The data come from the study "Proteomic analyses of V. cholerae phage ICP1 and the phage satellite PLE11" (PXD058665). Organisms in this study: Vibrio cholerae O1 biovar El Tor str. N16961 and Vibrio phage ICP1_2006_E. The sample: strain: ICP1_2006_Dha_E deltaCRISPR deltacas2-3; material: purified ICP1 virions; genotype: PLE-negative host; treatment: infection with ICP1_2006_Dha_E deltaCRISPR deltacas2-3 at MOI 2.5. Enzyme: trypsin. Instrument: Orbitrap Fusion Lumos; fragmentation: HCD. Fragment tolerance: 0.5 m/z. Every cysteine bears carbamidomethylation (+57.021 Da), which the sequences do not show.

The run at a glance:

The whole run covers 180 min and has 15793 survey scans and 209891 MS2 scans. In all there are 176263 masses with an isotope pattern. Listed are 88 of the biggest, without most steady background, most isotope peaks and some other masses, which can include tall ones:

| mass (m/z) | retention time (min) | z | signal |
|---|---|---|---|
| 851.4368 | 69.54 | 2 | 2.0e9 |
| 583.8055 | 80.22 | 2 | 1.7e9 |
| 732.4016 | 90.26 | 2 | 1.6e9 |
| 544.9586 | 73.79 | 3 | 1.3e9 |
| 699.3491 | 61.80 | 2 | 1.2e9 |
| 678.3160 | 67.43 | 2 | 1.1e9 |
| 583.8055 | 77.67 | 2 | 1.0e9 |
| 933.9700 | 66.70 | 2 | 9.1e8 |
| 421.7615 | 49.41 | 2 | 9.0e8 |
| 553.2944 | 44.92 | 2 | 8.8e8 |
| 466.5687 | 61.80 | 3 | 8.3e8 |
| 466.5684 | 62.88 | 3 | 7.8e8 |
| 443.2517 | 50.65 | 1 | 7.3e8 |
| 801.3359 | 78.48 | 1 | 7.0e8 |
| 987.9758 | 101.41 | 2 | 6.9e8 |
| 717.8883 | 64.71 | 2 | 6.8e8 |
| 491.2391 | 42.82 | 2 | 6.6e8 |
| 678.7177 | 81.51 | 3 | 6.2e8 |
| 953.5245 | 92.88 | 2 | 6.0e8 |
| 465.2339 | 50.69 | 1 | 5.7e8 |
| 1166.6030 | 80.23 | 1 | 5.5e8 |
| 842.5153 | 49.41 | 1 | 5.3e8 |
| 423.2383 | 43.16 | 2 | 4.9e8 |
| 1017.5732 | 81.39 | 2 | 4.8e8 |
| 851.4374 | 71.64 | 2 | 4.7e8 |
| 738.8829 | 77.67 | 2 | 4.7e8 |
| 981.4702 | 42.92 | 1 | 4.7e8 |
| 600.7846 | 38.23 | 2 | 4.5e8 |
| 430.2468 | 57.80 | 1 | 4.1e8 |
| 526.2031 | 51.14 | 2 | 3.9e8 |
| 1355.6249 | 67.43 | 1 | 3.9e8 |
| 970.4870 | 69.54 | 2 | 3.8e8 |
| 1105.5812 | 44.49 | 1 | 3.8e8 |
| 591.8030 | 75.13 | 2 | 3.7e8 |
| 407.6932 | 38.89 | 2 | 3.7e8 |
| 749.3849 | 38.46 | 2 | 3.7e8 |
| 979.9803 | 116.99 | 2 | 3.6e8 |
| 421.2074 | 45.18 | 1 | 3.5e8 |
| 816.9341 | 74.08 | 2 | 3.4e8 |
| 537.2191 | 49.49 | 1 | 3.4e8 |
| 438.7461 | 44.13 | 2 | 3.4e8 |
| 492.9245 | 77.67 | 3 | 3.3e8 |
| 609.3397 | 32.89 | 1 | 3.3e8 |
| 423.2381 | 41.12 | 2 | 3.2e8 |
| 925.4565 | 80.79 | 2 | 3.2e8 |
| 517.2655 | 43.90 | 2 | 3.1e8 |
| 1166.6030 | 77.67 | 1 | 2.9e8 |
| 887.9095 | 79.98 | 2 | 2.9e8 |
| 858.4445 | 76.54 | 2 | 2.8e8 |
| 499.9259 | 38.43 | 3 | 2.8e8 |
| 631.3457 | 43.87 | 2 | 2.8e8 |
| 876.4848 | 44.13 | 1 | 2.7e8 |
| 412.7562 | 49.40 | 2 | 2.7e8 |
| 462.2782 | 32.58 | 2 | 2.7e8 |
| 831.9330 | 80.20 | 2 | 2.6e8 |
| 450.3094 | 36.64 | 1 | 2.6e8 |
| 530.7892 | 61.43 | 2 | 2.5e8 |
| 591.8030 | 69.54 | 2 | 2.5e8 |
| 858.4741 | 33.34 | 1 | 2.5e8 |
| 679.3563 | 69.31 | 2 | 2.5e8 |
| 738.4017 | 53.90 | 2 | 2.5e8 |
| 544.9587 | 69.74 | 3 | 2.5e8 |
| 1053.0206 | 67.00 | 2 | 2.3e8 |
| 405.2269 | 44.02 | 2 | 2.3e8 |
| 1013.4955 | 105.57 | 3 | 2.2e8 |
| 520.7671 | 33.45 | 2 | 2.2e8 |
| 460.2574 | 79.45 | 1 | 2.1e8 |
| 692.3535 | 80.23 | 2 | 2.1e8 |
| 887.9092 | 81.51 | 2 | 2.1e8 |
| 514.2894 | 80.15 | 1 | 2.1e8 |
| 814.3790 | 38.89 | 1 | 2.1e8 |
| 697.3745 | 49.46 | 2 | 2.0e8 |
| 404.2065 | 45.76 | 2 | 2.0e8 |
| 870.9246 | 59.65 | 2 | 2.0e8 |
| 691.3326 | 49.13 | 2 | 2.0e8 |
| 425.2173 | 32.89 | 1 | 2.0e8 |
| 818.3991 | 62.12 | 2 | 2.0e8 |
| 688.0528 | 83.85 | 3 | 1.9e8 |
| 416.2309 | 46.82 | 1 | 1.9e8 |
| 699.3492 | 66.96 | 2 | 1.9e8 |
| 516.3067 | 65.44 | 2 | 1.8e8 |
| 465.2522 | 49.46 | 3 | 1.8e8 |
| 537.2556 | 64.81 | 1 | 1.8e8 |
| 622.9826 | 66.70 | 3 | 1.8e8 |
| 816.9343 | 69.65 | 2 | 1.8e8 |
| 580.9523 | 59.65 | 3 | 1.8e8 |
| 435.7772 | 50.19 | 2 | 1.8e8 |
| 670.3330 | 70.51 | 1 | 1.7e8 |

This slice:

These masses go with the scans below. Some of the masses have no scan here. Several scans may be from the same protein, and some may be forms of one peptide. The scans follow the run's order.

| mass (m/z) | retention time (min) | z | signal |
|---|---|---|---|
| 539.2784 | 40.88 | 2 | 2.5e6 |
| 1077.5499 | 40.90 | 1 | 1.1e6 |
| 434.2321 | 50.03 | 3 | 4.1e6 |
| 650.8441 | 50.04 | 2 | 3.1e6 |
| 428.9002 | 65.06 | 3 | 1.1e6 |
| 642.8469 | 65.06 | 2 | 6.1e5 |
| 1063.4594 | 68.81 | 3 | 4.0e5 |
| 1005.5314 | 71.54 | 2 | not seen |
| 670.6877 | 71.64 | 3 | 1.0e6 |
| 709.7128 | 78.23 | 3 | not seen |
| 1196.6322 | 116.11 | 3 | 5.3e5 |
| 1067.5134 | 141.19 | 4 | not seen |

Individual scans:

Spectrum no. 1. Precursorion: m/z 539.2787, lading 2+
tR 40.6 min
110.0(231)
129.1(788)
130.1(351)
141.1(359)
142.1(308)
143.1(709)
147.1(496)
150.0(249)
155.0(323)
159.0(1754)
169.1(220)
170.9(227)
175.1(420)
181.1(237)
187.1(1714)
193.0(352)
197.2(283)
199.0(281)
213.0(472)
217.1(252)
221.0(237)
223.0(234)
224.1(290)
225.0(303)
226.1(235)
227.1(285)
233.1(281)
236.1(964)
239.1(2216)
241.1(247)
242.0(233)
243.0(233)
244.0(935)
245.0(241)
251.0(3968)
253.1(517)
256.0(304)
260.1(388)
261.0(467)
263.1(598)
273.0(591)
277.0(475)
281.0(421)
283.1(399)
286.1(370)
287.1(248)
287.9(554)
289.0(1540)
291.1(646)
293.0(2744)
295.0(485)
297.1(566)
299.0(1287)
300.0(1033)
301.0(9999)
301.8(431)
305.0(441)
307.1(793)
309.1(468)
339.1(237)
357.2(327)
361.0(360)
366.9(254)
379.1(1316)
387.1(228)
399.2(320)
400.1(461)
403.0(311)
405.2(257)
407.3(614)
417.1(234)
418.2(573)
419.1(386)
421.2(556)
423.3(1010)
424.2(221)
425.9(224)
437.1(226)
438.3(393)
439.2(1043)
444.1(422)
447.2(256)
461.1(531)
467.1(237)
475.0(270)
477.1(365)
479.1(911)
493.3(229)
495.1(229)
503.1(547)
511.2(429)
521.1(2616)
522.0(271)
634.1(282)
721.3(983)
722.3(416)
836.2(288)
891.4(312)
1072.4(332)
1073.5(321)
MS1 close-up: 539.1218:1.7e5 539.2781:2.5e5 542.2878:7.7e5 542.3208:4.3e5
Ions assigned:
| m/z | ion |
|---|---|
| 159.0 | a2+ |
| 187.1 | b2+ |
| 721.3 | y7+ |
| 244.0 | b3+ |
| 129.1 | y1-H2O+ |
| 418.2 | y4+ |
| 147.1 | y1+ |
| 444.1 | b5+ |
| 722.3 | y7+ 13C |
| 260.1 | y2+ |
| 357.2 | b4+ |
| 891.4 | y9+ |
| 339.1 | b4-H2O+ |
| 169.1 | b2-H2O+ |
Proposed peptide: DAGLSTDGTIK
Match confidence: 0.90
Other possibilities: none found

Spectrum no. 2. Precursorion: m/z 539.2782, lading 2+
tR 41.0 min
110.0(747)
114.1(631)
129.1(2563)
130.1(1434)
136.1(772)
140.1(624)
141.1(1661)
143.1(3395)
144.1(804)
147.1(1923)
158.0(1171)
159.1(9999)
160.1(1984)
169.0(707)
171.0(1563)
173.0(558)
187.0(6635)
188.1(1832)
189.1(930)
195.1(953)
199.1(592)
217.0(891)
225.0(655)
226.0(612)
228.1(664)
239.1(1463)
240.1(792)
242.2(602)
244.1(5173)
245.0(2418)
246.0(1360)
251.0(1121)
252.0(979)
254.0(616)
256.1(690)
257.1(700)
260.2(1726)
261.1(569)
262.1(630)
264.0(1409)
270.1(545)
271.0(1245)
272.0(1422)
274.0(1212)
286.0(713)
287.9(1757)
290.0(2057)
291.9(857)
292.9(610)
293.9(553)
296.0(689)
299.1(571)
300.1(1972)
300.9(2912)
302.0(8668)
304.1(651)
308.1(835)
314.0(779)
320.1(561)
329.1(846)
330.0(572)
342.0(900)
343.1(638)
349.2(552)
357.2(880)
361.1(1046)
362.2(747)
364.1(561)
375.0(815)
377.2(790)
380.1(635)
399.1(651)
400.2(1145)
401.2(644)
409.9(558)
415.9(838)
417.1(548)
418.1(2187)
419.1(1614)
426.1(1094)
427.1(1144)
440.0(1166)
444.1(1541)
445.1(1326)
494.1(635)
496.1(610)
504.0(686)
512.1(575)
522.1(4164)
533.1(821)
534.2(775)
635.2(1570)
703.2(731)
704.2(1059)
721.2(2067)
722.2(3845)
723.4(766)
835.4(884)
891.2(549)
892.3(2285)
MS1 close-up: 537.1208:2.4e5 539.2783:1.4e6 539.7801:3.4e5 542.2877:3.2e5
Same precursor as scan 1 and at about the same time. Shared peaks include scan 1's b2+, b3+, b4+, b5+, y1+, y2+, y4+ and y7+.
Ions assigned:
| m/z | ion |
|---|---|
| 159.1 | a2+ |
| 187.0 | b2+ |
| 244.1 | b3+ |
| 129.1 | y1-H2O+ |
| 418.1 | y4+ |
| 721.2 | y7+ |
| 147.1 | y1+ |
| 260.2 | y2+ |
| 444.1 | b5+ |
| 400.2 | y4-H2O+ |
| 426.1 | b5-H2O+ |
| 704.2 | y7-NH3+ |
| 361.1 | y3+ or y7++ |
| 357.2 | b4+ |
| 329.1 | a4+ |
| 533.1 | y5+ |
| 703.2 | y7-H2O+ |
| 169.0 | b2-H2O+ |
| 242.2 | y2-H2O+ |
Proposed peptide: DAGLSTDGTIK
Match confidence: 0.99
Other possibilities: none found

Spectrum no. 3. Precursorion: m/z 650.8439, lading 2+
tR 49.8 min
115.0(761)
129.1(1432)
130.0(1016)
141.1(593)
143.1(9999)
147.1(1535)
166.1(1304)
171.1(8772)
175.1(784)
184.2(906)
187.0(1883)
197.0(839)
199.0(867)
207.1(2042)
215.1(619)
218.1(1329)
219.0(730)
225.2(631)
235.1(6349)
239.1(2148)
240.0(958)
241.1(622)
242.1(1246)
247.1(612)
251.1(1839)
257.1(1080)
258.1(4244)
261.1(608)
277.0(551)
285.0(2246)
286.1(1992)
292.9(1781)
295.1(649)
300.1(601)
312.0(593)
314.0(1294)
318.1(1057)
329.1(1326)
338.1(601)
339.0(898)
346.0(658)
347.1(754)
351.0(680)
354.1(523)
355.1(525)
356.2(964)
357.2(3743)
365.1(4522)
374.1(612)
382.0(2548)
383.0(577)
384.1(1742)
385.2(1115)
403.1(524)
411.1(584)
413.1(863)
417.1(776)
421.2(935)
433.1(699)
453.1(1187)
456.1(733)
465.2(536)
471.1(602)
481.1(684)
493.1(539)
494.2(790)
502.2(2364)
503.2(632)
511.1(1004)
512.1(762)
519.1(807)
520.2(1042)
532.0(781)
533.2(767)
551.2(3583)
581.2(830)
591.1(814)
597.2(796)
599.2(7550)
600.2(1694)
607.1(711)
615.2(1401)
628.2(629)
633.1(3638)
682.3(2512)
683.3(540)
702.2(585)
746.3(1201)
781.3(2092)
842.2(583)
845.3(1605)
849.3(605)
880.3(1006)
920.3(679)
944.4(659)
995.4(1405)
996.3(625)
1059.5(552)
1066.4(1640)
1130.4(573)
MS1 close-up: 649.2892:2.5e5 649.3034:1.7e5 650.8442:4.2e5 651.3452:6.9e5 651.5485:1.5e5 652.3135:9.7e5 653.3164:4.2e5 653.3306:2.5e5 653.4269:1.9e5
Ions assigned:
| m/z | ion |
|---|---|
| 143.1 | a2+ |
| 171.1 | b2+ |
| 599.2 | y5+ |
| 365.1 | y3+ |
| 357.2 | b4+ |
| 502.2 | y4+ |
| 781.3 | b8-H2O+ |
| 600.2 | y5+ 13C |
| 845.3 | y7+ |
| 147.1 | y1+ |
| 129.1 | y1-H2O+ |
| 218.1 | y2+ |
| 329.1 | a4+ |
| 242.1 | b3+ |
| 746.3 | y6+ |
| 339.0 | b4-H2O+ |
| 581.2 | y5-H2O+ |
| 347.1 | y3-H2O+ |
| 456.1 | b5+ |
| 944.4 | y8+ |
| 503.2 | y4+ 13C |
| 702.2 | b7+ |
| 1130.4 | y10+ |
| 1059.5 | y9+ |
Proposed peptide: VAADVVM[Oxidation]PHFAK
Match confidence: 0.99
Other possibilities: none found

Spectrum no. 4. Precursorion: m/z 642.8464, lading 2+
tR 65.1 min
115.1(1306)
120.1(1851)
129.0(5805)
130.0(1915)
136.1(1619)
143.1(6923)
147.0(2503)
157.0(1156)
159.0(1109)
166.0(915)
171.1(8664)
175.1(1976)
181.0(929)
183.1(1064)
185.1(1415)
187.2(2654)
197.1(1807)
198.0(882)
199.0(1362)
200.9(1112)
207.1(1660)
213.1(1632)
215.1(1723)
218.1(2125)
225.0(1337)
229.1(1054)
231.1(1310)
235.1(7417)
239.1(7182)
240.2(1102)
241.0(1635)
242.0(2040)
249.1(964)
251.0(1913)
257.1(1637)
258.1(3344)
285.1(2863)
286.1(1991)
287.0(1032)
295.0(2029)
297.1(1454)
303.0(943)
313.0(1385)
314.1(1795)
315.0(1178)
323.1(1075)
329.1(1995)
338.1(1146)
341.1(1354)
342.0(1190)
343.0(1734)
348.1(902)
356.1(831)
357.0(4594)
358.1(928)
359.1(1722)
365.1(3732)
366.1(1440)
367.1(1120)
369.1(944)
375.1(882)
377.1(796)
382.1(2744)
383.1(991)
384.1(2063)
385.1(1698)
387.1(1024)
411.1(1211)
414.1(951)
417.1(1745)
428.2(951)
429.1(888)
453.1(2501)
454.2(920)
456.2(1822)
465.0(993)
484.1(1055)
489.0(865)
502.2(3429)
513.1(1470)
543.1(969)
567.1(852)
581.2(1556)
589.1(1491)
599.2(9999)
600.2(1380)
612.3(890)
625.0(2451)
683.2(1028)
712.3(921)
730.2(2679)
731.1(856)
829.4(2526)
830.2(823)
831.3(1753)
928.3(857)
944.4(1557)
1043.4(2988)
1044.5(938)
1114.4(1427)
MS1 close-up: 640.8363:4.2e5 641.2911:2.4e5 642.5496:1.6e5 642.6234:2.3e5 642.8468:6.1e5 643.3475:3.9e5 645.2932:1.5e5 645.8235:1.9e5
Compared with scan 3, the neutral mass is about 15.99 Da lighter. The peaks in common include that scan's b3+, b4+, b5+, y1+, y2+, y3+, y4+ and y5+. Shifted by that mass: that scan's y6+ to 730.2, y7+ to 829.4, y8+ to 928.3, y9+ to 1043.4, y10+ to 1114.4.
Ions assigned:
| m/z | ion |
|---|---|
| 599.2 | y5+ |
| 171.1 | b2+ |
| 143.1 | a2+ |
| 129.0 | y1-H2O+ |
| 357.0 | b4+ |
| 365.1 | y3+ |
| 502.2 | y4+ |
| 1043.4 | y9+ |
| 730.2 | y6+ |
| 829.4 | y7+ |
| 147.0 | y1+ |
| 218.1 | y2+ |
| 242.0 | b3+ |
| 329.1 | a4+ |
| 120.1 | immonium F |
| 456.2 | b5+ |
| 581.2 | y5-H2O+ |
| 1114.4 | y10+ |
| 600.2 | y5+ 13C |
| 484.1 | y4-H2O+ |
| 428.2 | a5+ |
| 1044.5 | y9+ 13C |
| 358.1 | b4+ 13C |
| 348.1 | y3-NH3+ |
| 928.3 | y8+ |
| 731.1 | y6+ 13C |
| 830.2 | y7+ 13C |
Proposed peptide: VAADVVMPHFAK
Match confidence: 0.99
Other possibilities: none found

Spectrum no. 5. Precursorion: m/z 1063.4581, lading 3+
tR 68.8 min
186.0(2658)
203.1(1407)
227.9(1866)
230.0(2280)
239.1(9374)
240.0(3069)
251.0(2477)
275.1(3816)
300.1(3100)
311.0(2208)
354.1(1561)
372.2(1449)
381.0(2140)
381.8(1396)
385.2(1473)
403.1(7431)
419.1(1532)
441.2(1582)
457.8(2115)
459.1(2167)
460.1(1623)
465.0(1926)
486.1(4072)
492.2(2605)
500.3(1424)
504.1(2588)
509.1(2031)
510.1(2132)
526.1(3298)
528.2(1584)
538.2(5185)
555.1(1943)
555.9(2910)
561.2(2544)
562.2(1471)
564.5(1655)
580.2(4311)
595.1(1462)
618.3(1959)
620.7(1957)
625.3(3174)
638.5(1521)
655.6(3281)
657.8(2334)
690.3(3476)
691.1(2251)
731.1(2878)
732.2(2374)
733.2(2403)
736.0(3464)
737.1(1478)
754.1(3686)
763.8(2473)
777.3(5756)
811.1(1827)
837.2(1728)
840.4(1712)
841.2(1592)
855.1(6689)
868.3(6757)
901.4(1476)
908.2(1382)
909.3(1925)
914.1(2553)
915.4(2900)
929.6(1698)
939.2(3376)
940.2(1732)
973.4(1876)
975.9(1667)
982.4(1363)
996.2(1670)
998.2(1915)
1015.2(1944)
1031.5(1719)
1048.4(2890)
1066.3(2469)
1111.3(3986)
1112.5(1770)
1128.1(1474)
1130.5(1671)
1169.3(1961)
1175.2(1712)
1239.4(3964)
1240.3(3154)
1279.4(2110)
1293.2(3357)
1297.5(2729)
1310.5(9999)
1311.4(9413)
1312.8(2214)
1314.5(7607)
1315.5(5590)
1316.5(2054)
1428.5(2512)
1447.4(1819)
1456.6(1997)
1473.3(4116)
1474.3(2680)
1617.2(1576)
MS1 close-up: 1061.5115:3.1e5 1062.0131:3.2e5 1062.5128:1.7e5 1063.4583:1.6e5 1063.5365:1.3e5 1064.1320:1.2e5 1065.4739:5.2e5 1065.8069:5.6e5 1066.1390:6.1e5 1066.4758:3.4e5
Ions assigned: none
Proposed peptide: not identified

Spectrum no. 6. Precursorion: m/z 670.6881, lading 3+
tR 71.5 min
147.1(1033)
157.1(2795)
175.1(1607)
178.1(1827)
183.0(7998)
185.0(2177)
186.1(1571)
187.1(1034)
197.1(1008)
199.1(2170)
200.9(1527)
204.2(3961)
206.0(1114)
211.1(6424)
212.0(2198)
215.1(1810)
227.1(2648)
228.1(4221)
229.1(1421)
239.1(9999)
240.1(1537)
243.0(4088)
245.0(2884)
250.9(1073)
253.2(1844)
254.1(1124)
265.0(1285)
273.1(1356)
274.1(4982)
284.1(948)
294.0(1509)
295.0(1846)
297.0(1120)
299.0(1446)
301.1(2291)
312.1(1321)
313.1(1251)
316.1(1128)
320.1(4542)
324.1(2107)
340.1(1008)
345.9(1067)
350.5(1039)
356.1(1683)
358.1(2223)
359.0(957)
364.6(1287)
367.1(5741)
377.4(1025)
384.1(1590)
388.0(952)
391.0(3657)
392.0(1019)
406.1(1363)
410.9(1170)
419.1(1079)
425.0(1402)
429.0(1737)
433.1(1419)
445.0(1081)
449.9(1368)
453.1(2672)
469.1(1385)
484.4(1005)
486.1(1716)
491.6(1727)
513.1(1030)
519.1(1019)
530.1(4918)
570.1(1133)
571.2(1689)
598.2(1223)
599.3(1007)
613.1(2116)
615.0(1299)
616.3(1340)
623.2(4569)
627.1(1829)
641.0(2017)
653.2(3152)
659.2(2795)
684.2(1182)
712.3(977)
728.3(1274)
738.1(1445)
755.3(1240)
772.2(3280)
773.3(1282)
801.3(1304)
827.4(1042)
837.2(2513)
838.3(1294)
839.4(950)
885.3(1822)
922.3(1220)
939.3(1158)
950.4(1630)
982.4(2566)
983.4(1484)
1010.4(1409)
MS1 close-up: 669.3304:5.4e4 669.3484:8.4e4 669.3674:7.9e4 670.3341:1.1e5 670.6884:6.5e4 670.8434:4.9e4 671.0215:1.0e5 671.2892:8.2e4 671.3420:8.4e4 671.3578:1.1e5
Ions assigned:
| m/z | ion |
|---|---|
| 367.1 | y3+ |
| 530.1 | y4+ |
| 228.1 | b2+ |
| 204.2 | y2+ |
| 772.2 | y6+ |
| 659.2 | y5+ |
| 982.4 | y8+ |
| 627.1 | b5+ |
| 885.3 | y7+ |
| 491.6 | y8++ |
| 983.4 | y8+ 13C |
| 773.3 | y6+ 13C |
| 728.3 | b6+ |
| 147.1 | y1+ |
Proposed peptide: LNVYHTQTAPLIEYYGK
Match confidence: 0.99
Other possibilities: none found

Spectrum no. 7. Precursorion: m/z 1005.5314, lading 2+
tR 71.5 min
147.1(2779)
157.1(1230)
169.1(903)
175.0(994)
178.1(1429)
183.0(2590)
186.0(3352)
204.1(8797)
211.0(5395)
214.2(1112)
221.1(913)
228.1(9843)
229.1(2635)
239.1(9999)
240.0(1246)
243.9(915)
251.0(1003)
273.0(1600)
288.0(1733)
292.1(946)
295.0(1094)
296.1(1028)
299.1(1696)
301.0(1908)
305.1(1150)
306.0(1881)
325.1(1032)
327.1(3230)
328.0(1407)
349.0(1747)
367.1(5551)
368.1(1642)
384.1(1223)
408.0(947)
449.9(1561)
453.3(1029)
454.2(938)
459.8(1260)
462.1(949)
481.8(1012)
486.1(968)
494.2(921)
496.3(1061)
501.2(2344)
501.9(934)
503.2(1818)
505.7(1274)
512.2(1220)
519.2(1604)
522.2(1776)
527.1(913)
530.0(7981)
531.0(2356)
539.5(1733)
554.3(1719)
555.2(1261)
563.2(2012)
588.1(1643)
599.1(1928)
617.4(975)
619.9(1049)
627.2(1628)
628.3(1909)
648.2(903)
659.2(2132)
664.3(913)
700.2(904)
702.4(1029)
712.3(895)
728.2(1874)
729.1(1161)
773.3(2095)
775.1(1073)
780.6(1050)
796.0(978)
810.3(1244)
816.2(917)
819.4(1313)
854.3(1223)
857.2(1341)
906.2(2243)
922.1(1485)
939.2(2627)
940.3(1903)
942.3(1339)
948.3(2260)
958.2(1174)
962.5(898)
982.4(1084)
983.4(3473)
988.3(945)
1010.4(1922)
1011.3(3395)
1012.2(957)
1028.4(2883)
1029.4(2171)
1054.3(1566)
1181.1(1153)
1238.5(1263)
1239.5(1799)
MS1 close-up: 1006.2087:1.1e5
The same neutral mass as scan 6, at another charge and at about the same time. Shared peaks include scan 6's b5+, b6+, y1+, y2+, y3+, y4+, y5+ and y8+.
Ions assigned:
| m/z | ion |
|---|---|
| 228.1 | b2+ |
| 204.1 | y2+ |
| 530.0 | y4+ |
| 367.1 | y3+ |
| 211.0 | b2-NH3+ |
| 186.0 | y2-H2O+ |
| 327.1 | b3+ |
| 1028.4 | b9+ |
| 147.1 | y1+ |
| 531.0 | y4+ 13C |
| 1029.4 | b9+ 13C |
| 659.2 | y5+ |
| 728.2 | b6+ |
| 299.1 | a3+ |
| 368.1 | y3+ 13C |
| 627.2 | b5+ |
| 1238.5 | b11+ |
| 512.2 | y4-H2O+ |
| 729.1 | b6+ 13C |
| 982.4 | y8+ |
Proposed peptide: LNVYHTQTAPLIEYYGK
Match confidence: 0.99
Other possibilities: none found

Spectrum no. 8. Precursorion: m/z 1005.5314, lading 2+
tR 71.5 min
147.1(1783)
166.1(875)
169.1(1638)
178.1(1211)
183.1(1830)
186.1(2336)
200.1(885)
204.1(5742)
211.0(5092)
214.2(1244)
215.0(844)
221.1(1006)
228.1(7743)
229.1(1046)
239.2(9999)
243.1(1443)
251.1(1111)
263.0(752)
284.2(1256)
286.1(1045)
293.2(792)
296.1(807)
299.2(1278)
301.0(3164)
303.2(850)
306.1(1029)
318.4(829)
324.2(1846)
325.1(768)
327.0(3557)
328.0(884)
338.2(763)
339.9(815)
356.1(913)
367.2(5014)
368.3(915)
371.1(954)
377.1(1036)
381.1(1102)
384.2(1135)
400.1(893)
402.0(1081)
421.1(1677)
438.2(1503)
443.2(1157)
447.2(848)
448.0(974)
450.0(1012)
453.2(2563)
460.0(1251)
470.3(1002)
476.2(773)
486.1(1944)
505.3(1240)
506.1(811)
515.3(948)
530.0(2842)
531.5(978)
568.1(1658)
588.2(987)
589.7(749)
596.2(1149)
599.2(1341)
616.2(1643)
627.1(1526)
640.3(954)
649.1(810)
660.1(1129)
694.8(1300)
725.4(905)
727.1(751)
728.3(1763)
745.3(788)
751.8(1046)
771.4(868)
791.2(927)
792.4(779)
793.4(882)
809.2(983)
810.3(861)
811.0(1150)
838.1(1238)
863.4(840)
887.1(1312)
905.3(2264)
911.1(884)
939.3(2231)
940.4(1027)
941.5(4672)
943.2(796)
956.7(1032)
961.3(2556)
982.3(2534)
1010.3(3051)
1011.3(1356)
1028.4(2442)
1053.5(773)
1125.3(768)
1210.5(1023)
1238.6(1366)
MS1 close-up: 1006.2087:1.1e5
Same precursor as scan 7 and at about the same time. The peaks in common include that scan's b6+, b9+, b11+, y1+, y2+, y3+, y4+ and y8+.
Ions assigned:
| m/z | ion |
|---|---|
| 228.1 | b2+ |
| 204.1 | y2+ |
| 211.0 | b2-NH3+ |
| 367.2 | y3+ |
| 327.0 | b3+ |
| 530.0 | y4+ |
| 982.3 | y8+ |
| 1028.4 | b9+ |
| 186.1 | y2-H2O+ |
| 939.3 | b8-H2O+ |
| 147.1 | y1+ |
| 728.3 | b6+ |
| 627.1 | b5+ |
| 1238.6 | b11+ |
| 299.2 | a3+ |
| 368.3 | y3+ 13C |
| 200.1 | a2+ |
| 1053.5 | y9+ |
| 1125.3 | b10+ |
Proposed peptide: LNVYHTQTAPLIEYYGK
Match confidence: 0.99
Other possibilities: none found

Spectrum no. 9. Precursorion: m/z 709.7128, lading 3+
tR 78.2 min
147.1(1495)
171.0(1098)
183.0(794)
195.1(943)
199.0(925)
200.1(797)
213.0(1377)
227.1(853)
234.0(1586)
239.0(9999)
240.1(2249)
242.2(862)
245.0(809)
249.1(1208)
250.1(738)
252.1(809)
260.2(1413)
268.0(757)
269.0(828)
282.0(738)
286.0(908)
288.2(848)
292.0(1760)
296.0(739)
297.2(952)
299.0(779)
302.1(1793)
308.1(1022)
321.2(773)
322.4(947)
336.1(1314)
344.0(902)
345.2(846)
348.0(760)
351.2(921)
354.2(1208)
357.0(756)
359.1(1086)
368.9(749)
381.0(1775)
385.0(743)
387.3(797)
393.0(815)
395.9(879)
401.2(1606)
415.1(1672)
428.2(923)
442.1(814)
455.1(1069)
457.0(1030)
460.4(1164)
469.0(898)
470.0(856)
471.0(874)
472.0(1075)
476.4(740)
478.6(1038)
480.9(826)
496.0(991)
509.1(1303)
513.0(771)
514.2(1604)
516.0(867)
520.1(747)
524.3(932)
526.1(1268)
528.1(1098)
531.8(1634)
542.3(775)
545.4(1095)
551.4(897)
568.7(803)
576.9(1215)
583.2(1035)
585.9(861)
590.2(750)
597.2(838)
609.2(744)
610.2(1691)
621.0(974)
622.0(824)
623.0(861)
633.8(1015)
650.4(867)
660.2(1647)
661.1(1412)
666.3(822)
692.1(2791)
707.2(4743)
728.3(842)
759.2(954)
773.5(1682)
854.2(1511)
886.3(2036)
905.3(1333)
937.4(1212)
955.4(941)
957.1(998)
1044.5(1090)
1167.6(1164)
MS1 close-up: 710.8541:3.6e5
Ions assigned:
| m/z | ion |
|---|---|
| 707.2 | b7+ |
| 886.3 | y8+ |
| 773.5 | y7+ |
| 660.2 | y6+ |
| 854.2 | b8+ |
| 147.1 | y1+ |
| 260.2 | y2+ |
| 336.1 | b3+ |
| 937.4 | b9-H2O+ |
| 354.2 | b7++ |
| 171.0 | a2+ |
| 545.4 | y5+ |
| 1044.5 | y10+ |
| 359.1 | y3+ |
| 308.1 | a3+ |
| 955.4 | b9+ |
| 199.0 | b2+ |
| 585.9 | b11++ |
| 393.0 | b4+ |
| 387.3 | y7++ |
| 542.3 | b10++ |
Proposed peptide: VVHGGEQFTQSALIDDAVLK
Match confidence: 0.99
Other possibilities: none found

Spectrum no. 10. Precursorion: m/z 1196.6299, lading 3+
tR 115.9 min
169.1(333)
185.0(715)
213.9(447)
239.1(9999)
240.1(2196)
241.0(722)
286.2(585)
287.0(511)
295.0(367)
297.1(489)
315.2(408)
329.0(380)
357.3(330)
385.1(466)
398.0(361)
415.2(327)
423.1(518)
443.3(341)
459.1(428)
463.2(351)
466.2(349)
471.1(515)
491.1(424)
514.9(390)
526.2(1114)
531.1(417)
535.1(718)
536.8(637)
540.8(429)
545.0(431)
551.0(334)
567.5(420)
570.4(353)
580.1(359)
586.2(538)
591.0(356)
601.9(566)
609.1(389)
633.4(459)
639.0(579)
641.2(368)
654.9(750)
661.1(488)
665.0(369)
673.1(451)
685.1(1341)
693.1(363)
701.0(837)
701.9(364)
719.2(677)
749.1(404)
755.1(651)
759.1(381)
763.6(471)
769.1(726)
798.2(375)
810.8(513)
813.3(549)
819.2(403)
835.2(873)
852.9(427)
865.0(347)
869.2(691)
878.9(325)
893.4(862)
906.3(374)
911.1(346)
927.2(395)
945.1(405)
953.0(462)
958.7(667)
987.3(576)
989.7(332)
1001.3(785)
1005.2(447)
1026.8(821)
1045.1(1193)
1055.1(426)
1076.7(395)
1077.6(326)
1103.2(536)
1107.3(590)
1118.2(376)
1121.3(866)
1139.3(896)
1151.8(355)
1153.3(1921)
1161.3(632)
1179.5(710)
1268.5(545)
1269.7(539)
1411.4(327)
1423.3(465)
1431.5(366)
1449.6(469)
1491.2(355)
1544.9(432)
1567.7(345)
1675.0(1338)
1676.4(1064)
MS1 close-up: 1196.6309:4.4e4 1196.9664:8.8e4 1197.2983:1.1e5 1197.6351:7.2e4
Ions assigned: none
Proposed peptide: unknown

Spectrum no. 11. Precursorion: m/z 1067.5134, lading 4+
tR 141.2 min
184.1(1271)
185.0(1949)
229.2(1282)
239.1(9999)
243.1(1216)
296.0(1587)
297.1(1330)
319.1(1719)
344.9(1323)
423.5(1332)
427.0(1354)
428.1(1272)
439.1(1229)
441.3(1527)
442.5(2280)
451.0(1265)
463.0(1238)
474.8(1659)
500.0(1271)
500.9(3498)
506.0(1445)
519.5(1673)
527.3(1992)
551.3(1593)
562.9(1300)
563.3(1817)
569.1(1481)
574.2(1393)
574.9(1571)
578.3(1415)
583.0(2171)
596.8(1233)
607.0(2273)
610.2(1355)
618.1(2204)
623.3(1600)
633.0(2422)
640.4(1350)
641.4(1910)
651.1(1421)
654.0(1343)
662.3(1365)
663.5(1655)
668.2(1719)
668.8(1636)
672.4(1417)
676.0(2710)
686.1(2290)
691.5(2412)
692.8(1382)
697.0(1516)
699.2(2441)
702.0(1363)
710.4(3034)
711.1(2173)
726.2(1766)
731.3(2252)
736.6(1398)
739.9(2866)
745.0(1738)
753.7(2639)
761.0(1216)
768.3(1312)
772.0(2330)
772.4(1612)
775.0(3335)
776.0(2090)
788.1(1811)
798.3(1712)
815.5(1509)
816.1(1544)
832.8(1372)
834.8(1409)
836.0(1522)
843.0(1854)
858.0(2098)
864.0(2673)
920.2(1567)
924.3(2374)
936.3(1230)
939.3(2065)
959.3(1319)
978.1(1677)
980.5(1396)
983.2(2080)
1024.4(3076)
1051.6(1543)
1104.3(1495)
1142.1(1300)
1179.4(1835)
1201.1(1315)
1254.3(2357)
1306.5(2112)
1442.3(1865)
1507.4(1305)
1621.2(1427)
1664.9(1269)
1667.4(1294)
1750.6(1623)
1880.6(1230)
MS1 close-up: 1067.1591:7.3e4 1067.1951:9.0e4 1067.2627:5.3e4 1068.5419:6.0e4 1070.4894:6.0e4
Ions assigned: none
Proposed peptide: unidentified

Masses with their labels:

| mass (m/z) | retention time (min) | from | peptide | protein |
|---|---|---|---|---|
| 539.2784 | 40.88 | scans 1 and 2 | DAGLSTDGTIK | ORF79 |
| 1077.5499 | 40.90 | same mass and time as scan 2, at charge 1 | DAGLSTDGTIK | ORF79 |
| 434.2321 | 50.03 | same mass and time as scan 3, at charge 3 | VAADVVM[Oxidation]PHFAK | ORF79 |
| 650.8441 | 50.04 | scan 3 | VAADVVM[Oxidation]PHFAK | ORF79 |
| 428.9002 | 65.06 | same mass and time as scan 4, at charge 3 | VAADVVMPHFAK | ORF79 |
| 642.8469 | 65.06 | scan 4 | VAADVVMPHFAK | ORF79 |
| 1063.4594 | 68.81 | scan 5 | no label | - |
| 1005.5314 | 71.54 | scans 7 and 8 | LNVYHTQTAPLIEYYGK | adk |
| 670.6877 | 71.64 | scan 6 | LNVYHTQTAPLIEYYGK | adk |
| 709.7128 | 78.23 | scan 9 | VVHGGEQFTQSALIDDAVLK | ackA1 |
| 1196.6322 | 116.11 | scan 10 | no label | - |
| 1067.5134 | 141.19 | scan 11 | no label | - |

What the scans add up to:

- Scans 1, 2, 3 and 4: 2 peptides of Uncharacterized protein ORF79 (ORF79, F1D1A1, Vibrio phage ICP1). These scans cover residues 14-24 and 35-46 of its 325 residues.